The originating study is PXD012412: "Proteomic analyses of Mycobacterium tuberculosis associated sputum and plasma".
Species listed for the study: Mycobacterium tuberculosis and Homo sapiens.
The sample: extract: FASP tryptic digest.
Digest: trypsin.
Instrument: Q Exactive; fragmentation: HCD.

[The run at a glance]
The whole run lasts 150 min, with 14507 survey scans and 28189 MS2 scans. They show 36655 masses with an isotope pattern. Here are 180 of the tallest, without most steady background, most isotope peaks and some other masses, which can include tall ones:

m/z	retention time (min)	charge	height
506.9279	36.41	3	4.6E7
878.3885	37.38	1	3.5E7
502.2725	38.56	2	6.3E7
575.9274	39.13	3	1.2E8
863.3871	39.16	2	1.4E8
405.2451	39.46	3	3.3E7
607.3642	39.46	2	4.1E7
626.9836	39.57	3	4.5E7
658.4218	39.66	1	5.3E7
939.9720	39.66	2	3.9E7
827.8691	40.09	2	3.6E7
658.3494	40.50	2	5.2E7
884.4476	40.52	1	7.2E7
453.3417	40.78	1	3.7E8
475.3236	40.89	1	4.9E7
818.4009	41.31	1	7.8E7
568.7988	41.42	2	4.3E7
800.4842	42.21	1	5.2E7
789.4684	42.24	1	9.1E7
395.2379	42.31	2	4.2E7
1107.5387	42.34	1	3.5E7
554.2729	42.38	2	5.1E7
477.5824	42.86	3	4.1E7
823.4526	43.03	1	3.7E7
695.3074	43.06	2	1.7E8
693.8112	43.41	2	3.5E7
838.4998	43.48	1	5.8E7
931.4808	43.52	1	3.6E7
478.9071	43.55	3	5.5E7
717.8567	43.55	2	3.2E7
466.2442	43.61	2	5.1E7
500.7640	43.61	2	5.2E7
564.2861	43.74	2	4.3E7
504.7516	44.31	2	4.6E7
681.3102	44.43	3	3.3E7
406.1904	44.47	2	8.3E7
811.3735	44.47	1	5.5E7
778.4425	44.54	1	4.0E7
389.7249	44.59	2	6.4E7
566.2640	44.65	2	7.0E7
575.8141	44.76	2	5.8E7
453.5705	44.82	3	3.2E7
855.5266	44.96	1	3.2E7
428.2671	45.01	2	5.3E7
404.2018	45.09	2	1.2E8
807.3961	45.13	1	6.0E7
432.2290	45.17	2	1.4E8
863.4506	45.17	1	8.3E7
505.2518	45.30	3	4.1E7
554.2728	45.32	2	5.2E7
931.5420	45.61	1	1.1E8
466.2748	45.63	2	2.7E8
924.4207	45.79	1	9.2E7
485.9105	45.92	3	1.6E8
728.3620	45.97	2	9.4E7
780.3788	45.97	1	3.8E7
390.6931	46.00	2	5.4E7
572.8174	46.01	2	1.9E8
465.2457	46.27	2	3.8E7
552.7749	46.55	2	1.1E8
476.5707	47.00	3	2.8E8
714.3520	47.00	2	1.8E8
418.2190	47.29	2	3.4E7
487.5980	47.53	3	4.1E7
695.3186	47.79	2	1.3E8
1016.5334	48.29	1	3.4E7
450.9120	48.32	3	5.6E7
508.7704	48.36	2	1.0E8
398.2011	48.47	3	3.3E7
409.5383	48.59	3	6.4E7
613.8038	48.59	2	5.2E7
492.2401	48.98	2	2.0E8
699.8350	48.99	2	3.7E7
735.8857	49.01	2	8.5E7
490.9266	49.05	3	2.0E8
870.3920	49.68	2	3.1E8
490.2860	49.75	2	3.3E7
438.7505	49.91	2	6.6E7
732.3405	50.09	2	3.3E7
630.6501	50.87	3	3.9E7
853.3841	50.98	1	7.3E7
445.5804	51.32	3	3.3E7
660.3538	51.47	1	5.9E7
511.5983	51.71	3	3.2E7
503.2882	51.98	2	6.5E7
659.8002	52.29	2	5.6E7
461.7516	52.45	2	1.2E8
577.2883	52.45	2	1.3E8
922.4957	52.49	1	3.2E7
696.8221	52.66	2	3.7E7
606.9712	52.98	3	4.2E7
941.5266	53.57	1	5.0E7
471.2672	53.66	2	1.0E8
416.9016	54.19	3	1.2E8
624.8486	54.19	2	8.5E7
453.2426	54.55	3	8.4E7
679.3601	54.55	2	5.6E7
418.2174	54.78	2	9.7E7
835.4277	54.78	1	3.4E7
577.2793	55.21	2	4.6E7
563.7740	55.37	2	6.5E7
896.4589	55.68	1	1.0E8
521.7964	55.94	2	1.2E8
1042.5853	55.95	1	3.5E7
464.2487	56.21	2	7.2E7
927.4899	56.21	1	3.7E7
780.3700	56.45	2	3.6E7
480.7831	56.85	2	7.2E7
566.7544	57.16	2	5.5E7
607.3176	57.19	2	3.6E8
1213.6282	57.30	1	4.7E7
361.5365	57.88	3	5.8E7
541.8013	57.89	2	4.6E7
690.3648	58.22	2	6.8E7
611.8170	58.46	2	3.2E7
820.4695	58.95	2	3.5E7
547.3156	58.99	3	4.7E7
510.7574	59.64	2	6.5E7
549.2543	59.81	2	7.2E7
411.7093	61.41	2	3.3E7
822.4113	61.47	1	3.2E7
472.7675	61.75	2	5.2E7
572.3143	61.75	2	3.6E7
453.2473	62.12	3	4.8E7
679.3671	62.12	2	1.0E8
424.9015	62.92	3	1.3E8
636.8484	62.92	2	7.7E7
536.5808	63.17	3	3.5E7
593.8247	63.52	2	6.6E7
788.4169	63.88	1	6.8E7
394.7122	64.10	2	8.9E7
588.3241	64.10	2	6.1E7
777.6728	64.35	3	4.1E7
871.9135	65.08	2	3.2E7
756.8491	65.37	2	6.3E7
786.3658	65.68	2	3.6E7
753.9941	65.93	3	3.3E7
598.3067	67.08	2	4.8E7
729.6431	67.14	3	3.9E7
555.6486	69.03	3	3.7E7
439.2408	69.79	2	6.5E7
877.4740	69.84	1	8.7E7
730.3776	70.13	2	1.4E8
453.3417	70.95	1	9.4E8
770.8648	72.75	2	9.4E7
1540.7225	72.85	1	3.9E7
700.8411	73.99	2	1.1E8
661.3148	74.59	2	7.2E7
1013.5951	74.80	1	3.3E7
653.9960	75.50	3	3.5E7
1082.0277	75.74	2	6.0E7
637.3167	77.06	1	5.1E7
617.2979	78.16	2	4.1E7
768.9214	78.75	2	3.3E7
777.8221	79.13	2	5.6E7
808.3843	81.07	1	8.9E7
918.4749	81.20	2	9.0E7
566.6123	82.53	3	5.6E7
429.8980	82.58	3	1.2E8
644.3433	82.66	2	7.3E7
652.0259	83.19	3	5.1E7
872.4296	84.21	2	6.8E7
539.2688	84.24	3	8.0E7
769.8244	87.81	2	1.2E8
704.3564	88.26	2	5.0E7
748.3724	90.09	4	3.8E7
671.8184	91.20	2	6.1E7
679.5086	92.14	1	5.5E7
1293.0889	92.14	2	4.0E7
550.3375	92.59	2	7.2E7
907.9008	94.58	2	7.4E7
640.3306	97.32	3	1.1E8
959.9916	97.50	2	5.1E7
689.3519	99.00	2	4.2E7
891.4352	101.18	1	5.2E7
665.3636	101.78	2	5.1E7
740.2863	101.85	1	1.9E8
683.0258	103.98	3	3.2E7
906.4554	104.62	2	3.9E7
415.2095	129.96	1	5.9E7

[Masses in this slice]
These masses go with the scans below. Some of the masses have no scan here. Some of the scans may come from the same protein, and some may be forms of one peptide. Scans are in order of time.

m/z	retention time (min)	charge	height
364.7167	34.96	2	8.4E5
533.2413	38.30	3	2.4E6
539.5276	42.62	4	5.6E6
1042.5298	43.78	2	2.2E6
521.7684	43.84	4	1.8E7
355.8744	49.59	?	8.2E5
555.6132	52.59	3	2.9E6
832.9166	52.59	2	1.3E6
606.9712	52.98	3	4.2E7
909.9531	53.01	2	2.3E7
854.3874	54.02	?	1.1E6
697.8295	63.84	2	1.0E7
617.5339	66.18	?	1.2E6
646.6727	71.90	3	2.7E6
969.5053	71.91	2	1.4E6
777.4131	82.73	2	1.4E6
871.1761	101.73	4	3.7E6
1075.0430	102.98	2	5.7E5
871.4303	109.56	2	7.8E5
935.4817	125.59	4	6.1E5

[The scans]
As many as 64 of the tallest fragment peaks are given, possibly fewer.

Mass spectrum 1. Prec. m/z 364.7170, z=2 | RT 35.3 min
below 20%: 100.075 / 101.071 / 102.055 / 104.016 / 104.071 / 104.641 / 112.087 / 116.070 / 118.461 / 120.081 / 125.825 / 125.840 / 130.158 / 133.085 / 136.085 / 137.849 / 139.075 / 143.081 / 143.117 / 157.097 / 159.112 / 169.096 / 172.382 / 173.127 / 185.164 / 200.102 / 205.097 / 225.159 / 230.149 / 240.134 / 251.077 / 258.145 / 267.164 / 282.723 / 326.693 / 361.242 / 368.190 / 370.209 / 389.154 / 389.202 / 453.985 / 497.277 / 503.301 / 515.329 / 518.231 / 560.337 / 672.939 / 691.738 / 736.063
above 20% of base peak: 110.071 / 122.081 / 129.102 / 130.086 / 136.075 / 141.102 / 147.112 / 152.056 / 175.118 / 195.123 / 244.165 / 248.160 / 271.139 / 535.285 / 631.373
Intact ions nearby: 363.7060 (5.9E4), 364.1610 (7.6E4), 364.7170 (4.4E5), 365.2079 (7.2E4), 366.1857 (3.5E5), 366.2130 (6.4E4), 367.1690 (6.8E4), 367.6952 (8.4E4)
Marked peaks: 147.112 (y1 +K), 248.160 (y2 +T), 361.242 (y3 +I), 560.337 (y5 +AQ), 631.373 (y6 +A), 169.096 (b2 +PA), 240.134 (b3 +A), 368.190 (b4 +Q), 129.102 (y1-H2O), 130.086 (y1-NH3), 230.149 (y2-H2O), 141.102 (a2), 271.139 (internal AAQ), 101.071 (Q immonium)
Peptide matches:
* PAAQITK	99%
Protein: Zinc-alpha-2-glycoprotein (AZGP1, P25311)

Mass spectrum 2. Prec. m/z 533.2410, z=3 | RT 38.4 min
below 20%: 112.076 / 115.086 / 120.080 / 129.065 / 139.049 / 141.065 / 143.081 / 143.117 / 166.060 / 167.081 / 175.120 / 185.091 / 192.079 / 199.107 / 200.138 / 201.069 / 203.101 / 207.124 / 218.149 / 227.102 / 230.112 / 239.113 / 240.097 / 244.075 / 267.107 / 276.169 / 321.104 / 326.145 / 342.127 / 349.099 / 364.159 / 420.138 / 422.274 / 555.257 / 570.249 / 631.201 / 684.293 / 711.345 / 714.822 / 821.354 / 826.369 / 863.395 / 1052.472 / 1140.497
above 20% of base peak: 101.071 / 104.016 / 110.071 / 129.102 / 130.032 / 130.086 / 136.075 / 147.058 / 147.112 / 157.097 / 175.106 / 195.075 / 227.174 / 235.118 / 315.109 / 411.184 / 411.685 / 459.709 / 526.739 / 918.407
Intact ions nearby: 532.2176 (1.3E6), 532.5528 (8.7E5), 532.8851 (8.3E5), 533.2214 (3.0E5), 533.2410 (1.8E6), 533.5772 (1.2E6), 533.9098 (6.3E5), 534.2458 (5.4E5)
Marked peaks: 147.112 (y1 +K), 422.274 (y3 +FK), 711.345 (y5 +C(pam)D), 826.369 (y6 +D), 1052.472 (y8 +PE), 526.739 (y8^2), 570.249 (y9^2 +S), 203.101 (b2 +TT), 129.102 (y1-H2O), 130.086 (y1-NH3), 185.091 (b2-H2O), 175.106 (a2), 342.127 (internal PED), 631.201 (internal PEDC(pam)D), 101.071 (Q immonium), 120.080 (F immonium)
Peptide matches:
* TTQQSPEDC(pam)DFKK	75%
Protein: Cathelicidin antimicrobial peptide (CAMP, P49913), if the peptide is right

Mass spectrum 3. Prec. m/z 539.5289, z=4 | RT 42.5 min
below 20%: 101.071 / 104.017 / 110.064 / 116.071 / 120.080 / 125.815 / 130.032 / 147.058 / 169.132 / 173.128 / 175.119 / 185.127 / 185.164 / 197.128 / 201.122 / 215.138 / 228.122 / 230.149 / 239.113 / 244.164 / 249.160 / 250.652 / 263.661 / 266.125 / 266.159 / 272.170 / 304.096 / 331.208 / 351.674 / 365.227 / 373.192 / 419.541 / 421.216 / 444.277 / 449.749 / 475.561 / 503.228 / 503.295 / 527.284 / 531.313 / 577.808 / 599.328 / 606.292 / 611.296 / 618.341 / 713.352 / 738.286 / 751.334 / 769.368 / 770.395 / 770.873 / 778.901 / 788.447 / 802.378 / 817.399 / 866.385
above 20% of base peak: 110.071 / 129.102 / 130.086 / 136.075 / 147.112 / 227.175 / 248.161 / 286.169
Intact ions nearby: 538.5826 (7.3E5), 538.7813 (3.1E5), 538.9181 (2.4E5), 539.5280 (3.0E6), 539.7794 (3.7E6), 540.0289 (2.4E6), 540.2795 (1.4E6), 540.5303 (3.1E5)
Marked peaks: 147.112 (y1 +K), 248.161 (y2 +T), 444.277 (y4 +PV), 531.313 (y5 +S), 618.341 (y6 +S), 788.447 (y8 +GL), 527.284 (y10^2 +HQ), 577.808 (y11^2 +T), 266.159 (b2 +HK), 365.227 (b3 +V), 599.328 (b5 +YA), 475.561 (b12^3), 769.368 (b13^2 +L), 129.102 (y1-H2O), 130.086 (y1-NH3), 230.149 (y2-H2O), 116.071 (y2-NH3^2), 449.749 (y9-H2O^2), 611.296 (b10-H2O^2), 169.132 (internal PV-CO), 173.128 (internal VT-CO), 197.128 (internal PV), 201.122 (internal VT), 239.113 (internal TH), 266.125 (internal HQ), 304.096 (internal C(pam)E), 101.071 (Q immonium), 110.071 (H immonium), 136.075 (Y immonium)
Peptide matches:
* HKVYAC(pam)EVTHQGLSSPVTK	65%
Protein: Immunoglobulin kappa light chain (P0DOX7) (or a close relative), if the peptide is right

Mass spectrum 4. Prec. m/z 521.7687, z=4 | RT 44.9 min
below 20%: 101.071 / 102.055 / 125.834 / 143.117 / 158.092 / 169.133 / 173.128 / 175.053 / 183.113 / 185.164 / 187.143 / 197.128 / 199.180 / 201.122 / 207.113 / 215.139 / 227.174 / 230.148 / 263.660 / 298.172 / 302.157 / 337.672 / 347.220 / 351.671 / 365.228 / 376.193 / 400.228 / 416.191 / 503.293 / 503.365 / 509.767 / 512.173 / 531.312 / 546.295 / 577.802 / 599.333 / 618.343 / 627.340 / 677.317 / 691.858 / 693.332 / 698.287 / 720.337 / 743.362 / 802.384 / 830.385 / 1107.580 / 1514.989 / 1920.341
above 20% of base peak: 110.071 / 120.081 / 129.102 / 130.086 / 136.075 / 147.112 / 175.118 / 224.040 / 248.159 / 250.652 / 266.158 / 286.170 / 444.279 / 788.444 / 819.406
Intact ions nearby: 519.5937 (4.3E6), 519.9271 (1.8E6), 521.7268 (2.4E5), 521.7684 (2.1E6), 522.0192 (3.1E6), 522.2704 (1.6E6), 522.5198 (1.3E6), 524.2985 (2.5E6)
Marked peaks: 147.112 (y1 +K), 248.159 (y2 +T), 444.279 (y4 +PV), 531.312 (y5 +S), 618.343 (y6 +S), 788.444 (y8 +GL), 577.802 (y11^2 +THQ), 627.340 (y12^2 +V), 691.858 (y13^2 +E), 743.362 (y14^2 +C), 266.158 (b2 +HK), 365.228 (b3 +V), 599.333 (b5 +YA), 351.671 (b6^2 +C), 416.191 (b7^2 +E), 677.317 (b12^2), 129.102 (y1-H2O), 130.086 (y1-NH3), 230.148 (y2-H2O), 347.220 (b3-H2O), 169.133 (internal PV-CO), 173.128 (internal VT-CO), 175.053 (internal AC), 183.113 (internal VT-H2O), 197.128 (internal PV), 201.122 (internal VT), 298.172 (internal PVT), 101.071 (Q immonium), 102.055 (E immonium), 110.071 (H immonium), 136.075 (Y immonium)
Peptide matches:
* HKVYACEVTHQGLSSPVTK	99%
Protein: Immunoglobulin kappa light chain (P0DOX7) (or a close relative)

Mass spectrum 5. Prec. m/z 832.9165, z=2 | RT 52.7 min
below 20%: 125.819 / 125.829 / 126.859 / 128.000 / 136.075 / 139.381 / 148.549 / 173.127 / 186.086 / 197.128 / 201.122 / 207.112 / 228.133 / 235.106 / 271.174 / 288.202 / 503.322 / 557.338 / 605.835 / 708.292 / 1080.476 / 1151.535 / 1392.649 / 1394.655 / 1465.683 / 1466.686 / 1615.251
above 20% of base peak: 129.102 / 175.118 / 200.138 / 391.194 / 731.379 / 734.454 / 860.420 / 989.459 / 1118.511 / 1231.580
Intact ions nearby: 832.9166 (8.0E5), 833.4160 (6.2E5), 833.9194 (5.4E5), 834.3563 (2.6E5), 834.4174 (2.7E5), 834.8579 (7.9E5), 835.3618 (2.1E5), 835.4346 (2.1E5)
Marked peaks: 175.118 (y1 +R), 288.202 (y2 +L), 557.338 (y5 +PAT), 731.379 (y6 +C(pam)), 860.420 (y7 +E), 989.459 (y8 +E), 1118.511 (y9 +E), 1231.580 (y10 +L), 1394.655 (y11 +Y), 1465.683 (y12 +A), 200.138 (b2 +AK), 271.174 (b3 +A), 207.112 (internal AY-CO), 235.106 (internal AY), 136.075 (Y immonium), 1466.686 (y12 13C)
Peptide matches:
* AKAYLEEEC(pam)PATLR	90%
Protein: Zinc-alpha-2-glycoprotein (AZGP1, P25311)

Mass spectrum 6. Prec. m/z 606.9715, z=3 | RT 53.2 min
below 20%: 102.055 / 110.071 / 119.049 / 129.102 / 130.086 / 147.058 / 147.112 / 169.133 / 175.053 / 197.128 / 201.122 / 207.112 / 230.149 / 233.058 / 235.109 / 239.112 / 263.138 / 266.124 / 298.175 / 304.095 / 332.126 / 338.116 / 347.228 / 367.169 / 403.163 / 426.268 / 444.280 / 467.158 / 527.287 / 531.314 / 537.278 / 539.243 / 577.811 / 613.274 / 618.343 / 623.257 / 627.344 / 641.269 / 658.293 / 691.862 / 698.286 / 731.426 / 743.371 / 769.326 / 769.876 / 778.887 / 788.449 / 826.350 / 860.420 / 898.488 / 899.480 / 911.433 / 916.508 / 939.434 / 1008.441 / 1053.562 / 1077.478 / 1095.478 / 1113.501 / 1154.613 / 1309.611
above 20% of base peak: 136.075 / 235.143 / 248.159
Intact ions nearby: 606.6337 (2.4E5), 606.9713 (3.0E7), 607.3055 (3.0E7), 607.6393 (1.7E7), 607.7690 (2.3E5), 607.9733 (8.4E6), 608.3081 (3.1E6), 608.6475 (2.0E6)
Relative to scan 4, this peptide measures about 265.15 Da lighter. Shared peaks include that scan's y4, y5, y6, y8, y11^2, y12^2, y13^2 and y14^2.
Marked peaks: 147.112 (y1 +K), 248.159 (y2 +T), 347.228 (y3 +V), 444.280 (y4 +P), 531.314 (y5 +S), 618.343 (y6 +S), 731.426 (y7 +L), 788.449 (y8 +G), 916.508 (y9 +Q), 1053.562 (y10 +H), 527.287 (y10^2), 1154.613 (y11 +T), 577.811 (y11^2), 627.344 (y12^2 +V), 691.862 (y13^2 +E), 743.371 (y14^2 +C), 778.887 (y15^2 +A), 860.420 (y16^2 +Y), 263.138 (b2 +VY), 129.102 (y1-H2O), 130.086 (y1-NH3), 230.149 (y2-H2O), 426.268 (y4-H2O), 898.488 (y9-H2O), 899.480 (y9-NH3), 769.876 (y15-H2O^2), 235.143 (a2), 147.058 (internal AC-CO), 169.133 (internal PV-CO), 175.053 (internal AC), 197.128 (internal PV), 201.122 (internal VT), 233.058 (internal CE), 239.112 (internal TH), 266.124 (internal HQ), 298.175 (internal PVT), 304.095 (internal ACE), 332.126 (internal CEV), 338.116 (internal YAC), 367.169 (internal THQ), 403.163 (internal ACEV), 467.158 (internal YACE), 102.055 (E immonium), 110.071 (H immonium), 136.075 (Y immonium)
Peptide matches:
* VYACEVTHQGLSSPVTK	99%
Protein: Immunoglobulin kappa light chain (P0DOX7) (or a close relative)

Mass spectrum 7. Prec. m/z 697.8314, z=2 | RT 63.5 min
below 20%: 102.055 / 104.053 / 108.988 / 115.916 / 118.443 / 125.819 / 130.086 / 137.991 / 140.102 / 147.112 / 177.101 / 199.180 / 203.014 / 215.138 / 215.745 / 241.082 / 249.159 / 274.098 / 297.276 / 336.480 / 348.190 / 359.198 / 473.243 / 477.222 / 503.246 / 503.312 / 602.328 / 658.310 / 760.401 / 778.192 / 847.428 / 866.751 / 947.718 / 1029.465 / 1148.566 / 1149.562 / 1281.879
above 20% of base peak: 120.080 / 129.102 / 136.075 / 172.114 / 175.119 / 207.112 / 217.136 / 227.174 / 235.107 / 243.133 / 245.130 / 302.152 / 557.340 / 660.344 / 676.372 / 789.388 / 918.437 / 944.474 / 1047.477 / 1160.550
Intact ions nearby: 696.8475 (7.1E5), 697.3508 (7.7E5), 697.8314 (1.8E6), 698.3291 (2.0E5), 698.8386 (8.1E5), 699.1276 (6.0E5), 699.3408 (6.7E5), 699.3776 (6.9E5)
Marked peaks: 175.119 (y1 +R), 557.340 (y5), 660.344 (y6 +C), 789.388 (y7 +E), 918.437 (y8 +E), 1047.477 (y9 +E), 1160.550 (y10 +L), 235.107 (b2 +AY), 348.190 (b3 +L), 1029.465 (y9-H2O), 207.112 (a2), 215.138 (internal TL), 243.133 (internal LE), 102.055 (E immonium), 136.075 (Y immonium)
Peptide matches:
* AYLEEECPATLR	99%
Protein: Zinc-alpha-2-glycoprotein (AZGP1, P25311)

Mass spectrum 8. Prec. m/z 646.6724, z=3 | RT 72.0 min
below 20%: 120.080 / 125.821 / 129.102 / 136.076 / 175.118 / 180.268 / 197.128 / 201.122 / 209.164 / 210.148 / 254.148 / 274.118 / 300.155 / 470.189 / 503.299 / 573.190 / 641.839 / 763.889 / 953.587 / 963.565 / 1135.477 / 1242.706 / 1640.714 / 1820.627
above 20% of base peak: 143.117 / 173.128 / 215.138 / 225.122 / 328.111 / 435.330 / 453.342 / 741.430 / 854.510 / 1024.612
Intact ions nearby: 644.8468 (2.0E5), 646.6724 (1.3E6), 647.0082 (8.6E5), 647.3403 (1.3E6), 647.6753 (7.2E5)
Marked peaks: 175.118 (y1 +R), 741.430 (y6), 854.510 (y7 +I), 953.587 (y8 +V), 1024.612 (y9 +A), 300.155 (b3 +ELG), 225.122 (b2-H2O), 215.138 (a2), 274.118 (internal GIC), 328.111 (internal PDD)
Peptide matches:
* ELGICPDDAAVIPIKNNR	90%
Protein: Prolactin-inducible protein (PIP, P12273)

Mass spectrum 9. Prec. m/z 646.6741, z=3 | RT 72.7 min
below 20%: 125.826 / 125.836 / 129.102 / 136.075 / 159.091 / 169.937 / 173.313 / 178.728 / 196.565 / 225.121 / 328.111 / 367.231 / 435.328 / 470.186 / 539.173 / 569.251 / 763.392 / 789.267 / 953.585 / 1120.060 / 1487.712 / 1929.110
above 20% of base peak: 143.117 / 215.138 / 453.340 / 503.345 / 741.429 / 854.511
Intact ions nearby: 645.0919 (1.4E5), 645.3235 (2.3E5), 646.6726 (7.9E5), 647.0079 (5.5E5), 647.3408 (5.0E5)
Same precursor as scan 8. Recurring here: scan 8's y6, y7 and y8.
Marked peaks: 741.429 (y6), 854.511 (y7 +I), 953.585 (y8 +V), 763.392 (y14^2), 225.121 (b2-H2O), 215.138 (a2), 470.186 (internal PDDAA)
Peptide matches:
* ELGICPDDAAVIPIKNNR	60%
Protein: Prolactin-inducible protein (PIP, P12273), if the peptide is right

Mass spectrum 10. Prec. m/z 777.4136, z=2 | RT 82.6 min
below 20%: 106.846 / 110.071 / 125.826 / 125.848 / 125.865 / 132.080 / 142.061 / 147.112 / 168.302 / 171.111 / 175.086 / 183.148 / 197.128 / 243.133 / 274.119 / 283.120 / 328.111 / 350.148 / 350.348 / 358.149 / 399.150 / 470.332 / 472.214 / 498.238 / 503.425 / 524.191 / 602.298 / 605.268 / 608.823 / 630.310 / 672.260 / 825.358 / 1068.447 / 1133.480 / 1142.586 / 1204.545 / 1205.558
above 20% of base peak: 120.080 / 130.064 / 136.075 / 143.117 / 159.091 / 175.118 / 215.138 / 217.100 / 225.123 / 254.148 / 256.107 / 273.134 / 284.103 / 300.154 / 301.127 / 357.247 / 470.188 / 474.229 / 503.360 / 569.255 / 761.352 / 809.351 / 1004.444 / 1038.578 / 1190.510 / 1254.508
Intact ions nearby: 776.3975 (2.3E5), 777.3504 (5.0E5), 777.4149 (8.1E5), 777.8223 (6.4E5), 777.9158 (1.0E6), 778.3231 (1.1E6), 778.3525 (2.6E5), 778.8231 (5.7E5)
Against scan 8, the neutral mass is about 384.18 Da lighter. Shared peaks include that scan's b3. Moved by the same mass: scan 8's y6 to 357.247 (y3 here), y7 to 470.332 (y4 here).
Marked peaks: 147.112 (y1 +K), 357.247 (y3 +PI), 470.332 (y4 +I), 1038.578 (y10), 243.133 (b2 +EL), 300.154 (b3 +G), 225.123 (b2-H2O), 498.238 (b5-H2O), 215.138 (a2), 274.119 (internal GIC), 328.111 (internal PDD), 399.150 (internal PDDA), 470.188 (internal PDDAA), 569.255 (internal PDDAAV)
Peptide matches:
* ELGICPDDAAVIPIK	90%
Protein: Prolactin-inducible protein (PIP, P12273)

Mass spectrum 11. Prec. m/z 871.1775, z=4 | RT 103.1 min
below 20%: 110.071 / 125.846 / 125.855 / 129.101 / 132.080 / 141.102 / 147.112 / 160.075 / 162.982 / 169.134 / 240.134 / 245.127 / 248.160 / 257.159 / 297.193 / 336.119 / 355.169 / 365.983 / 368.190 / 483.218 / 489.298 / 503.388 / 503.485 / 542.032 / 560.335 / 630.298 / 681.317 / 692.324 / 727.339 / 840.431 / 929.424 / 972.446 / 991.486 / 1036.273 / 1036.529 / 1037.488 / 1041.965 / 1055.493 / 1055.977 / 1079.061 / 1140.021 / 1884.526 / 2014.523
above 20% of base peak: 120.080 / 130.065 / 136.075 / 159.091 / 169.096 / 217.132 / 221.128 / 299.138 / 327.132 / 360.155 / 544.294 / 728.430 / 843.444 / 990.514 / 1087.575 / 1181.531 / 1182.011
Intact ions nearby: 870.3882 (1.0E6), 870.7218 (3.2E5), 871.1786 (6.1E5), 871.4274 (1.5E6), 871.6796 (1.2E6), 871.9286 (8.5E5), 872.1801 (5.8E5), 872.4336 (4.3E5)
Against scan 1, the neutral mass is about 2753.26 Da heavier. Shared peaks include scan 1's y1, y2 and y5.
Marked peaks: 147.112 (y1 +K), 248.160 (y2 +T), 489.298 (y4 +QI), 560.335 (y5 +A), 728.430 (y7 +PA), 843.444 (y8 +D), 990.514 (y9 +F), 1087.575 (y10 +P), 544.294 (y10^2), 327.132 (b2 +YY), 1181.531 (b9), 1055.493 (b17^2), 129.101 (y1-H2O), 1140.021 (b18-NH3^2), 299.138 (a2), 141.102 (internal PA-CO), 169.096 (internal PA), 217.132 (internal PF-CO), 240.134 (internal PAA), 245.127 (internal PF), 336.119 (internal YDG), 360.155 (internal PFD), 368.190 (internal PAAQ), 120.080 (F immonium), 136.075 (Y immonium), 159.091 (W immonium)
Peptide matches:
* YYYDGKDYIEFNKEIPAWVPFDPAAQITK	90%
Protein: Zinc-alpha-2-glycoprotein (AZGP1, P25311)

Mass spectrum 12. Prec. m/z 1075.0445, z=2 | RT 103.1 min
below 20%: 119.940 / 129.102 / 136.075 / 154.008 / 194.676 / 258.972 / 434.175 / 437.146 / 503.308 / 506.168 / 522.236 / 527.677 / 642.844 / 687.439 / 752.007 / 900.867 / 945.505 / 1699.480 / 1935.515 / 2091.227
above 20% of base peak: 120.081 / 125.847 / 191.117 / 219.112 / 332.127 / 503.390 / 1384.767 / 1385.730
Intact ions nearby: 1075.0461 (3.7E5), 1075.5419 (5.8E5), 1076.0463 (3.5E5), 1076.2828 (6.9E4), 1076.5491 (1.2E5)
Marked peaks: 687.439 (y6), 1384.767 (y12), 219.112 (b2 +AF), 437.146 (b4 +CD), 129.102 (y1-H2O), 191.117 (a2), 332.127 (internal CDL), 120.081 (F immonium)
Peptide matches:
* AFCDLSQPQTLEELNTVLK	60%
Protein: Lactoperoxidase (LPO, P22079), if the peptide is right

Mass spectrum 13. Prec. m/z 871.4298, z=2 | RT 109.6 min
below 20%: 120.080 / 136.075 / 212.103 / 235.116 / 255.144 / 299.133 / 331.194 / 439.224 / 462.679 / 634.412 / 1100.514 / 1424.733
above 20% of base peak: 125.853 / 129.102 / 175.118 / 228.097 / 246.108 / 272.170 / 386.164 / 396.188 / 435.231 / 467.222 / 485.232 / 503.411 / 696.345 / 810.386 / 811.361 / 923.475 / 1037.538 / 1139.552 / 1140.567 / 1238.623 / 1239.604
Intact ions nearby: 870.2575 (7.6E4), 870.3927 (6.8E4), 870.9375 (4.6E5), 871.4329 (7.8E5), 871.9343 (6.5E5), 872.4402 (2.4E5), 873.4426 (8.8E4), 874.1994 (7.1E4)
Marked peaks: 175.118 (y1 +R), 272.170 (y2 +P), 435.231 (y3 +Y), 696.345 (y5 +NF), 810.386 (y6 +N), 923.475 (y7 +L), 1139.552 (y9 +CL), 1238.623 (y10 +V), 1424.733 (y12 +SV), 246.108 (b3 +SGT), 255.144 (y2-NH3), 228.097 (b3-H2O), 299.133 (b4-H2O), 386.164 (b5-H2O), 485.232 (b6-H2O), 120.080 (F immonium), 136.075 (Y immonium)
Peptide matches:
* SGTASVVCLLNNFYPR isolated at M+1	80%
Protein: Immunoglobulin kappa light chain (P0DOX7) (or a close relative), if the peptide is right

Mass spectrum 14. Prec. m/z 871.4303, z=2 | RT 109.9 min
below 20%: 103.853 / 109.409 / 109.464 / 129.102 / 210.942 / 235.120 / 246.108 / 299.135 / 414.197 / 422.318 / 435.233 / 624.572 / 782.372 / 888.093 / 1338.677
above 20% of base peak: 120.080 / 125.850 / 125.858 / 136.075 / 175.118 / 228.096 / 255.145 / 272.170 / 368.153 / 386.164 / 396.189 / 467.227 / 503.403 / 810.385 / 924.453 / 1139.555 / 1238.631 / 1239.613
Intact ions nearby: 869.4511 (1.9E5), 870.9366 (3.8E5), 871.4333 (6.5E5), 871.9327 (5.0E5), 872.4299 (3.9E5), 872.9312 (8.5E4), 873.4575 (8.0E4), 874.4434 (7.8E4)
Marked peaks: no assignments
Peptide matches: unidentified

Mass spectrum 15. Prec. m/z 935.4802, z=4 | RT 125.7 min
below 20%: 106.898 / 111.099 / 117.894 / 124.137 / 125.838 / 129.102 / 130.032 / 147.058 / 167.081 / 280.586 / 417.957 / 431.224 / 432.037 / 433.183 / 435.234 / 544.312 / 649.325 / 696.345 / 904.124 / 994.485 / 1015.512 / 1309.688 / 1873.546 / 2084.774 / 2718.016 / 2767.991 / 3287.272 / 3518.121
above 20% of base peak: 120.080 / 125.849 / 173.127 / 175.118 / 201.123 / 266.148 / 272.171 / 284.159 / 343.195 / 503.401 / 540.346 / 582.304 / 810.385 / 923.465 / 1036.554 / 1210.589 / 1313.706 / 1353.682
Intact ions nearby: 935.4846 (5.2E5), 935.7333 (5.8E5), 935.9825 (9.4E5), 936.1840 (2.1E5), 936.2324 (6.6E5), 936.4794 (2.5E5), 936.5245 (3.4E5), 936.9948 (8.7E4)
Marked peaks: 175.118 (y1 +R), 272.171 (y2 +P), 435.234 (y3 +Y), 582.304 (y4 +F), 696.345 (y5 +N), 810.385 (y6 +N), 923.465 (y7 +L), 1036.554 (y8 +L), 1210.589 (y9 +C(pam)), 1353.682 (y24^2), 201.123 (b2 +TV), 343.195 (b4 +AA), 173.127 (a2), 266.148 (internal PSV-H2O), 284.159 (internal PSV), 431.224 (internal PSVF), 544.312 (internal PSVFI), 120.080 (F immonium)
Peptide matches:
* TVAAPSVFIFPPSDEQLKSGTASVVC(pam)LLNNFYPR	40%
Protein: Immunoglobulin kappa light chain (P0DOX7) (or a close relative), if the peptide is right

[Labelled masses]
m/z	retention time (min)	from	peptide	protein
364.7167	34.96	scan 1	PAAQITK	AZGP1
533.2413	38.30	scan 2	TTQQSPEDC(pam)DFKK (uncertain)	CAMP, if the peptide is right
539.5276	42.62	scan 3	HKVYAC(pam)EVTHQGLSSPVTK (uncertain)	Immunoglobulin kappa light chain (P0DOX7) (or a close relative), if the peptide is right
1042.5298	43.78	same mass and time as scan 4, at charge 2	HKVYACEVTHQGLSSPVTK	Immunoglobulin kappa light chain (P0DOX7) (or a close relative)
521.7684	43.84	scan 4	HKVYACEVTHQGLSSPVTK	Immunoglobulin kappa light chain (P0DOX7) (or a close relative)
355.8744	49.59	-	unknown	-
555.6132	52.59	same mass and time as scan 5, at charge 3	AKAYLEEEC(pam)PATLR	AZGP1
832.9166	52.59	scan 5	AKAYLEEEC(pam)PATLR	AZGP1
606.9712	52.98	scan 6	VYACEVTHQGLSSPVTK	Immunoglobulin kappa light chain (P0DOX7) (or a close relative)
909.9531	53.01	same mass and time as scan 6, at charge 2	VYACEVTHQGLSSPVTK	Immunoglobulin kappa light chain (P0DOX7) (or a close relative)
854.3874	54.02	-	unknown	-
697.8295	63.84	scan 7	AYLEEECPATLR	AZGP1
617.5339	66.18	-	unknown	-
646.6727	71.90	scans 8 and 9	ELGICPDDAAVIPIKNNR	PIP
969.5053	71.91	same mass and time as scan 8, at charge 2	ELGICPDDAAVIPIKNNR	PIP
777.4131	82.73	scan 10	ELGICPDDAAVIPIK	PIP
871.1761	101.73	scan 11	YYYDGKDYIEFNKEIPAWVPFDPAAQITK	AZGP1
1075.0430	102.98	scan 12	AFCDLSQPQTLEELNTVLK (uncertain)	LPO, if the peptide is right
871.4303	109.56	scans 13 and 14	SGTASVVCLLNNFYPR isolated at M+1 (uncertain)	Immunoglobulin kappa light chain (P0DOX7) (or a close relative), if the peptide is right
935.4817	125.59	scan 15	TVAAPSVFIFPPSDEQLKSGTASVVC(pam)LLNNFYPR (only a guess)	Immunoglobulin kappa light chain (P0DOX7) (or a close relative), if the peptide is right

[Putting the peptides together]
- Scans 1, 5, 7 and 11: 4 peptides of Zinc-alpha-2-glycoprotein (AZGP1, P25311). These scans cover residues 137-165 and 178-191 of its 298 residues.
- Scans 4 and 6: 2 peptides of Immunoglobulin kappa light chain (P0DOX7). These scans cover residues 189-207 of its 214 residues. Each could also come from a close relative. Scans 3, 13 and 15 may belong here too.
- Scans 8 and 10: 2 peptides of Prolactin-inducible protein (PIP, P12273). These scans cover residues 119-136 of its 146 residues. Scan 9 may belong here too.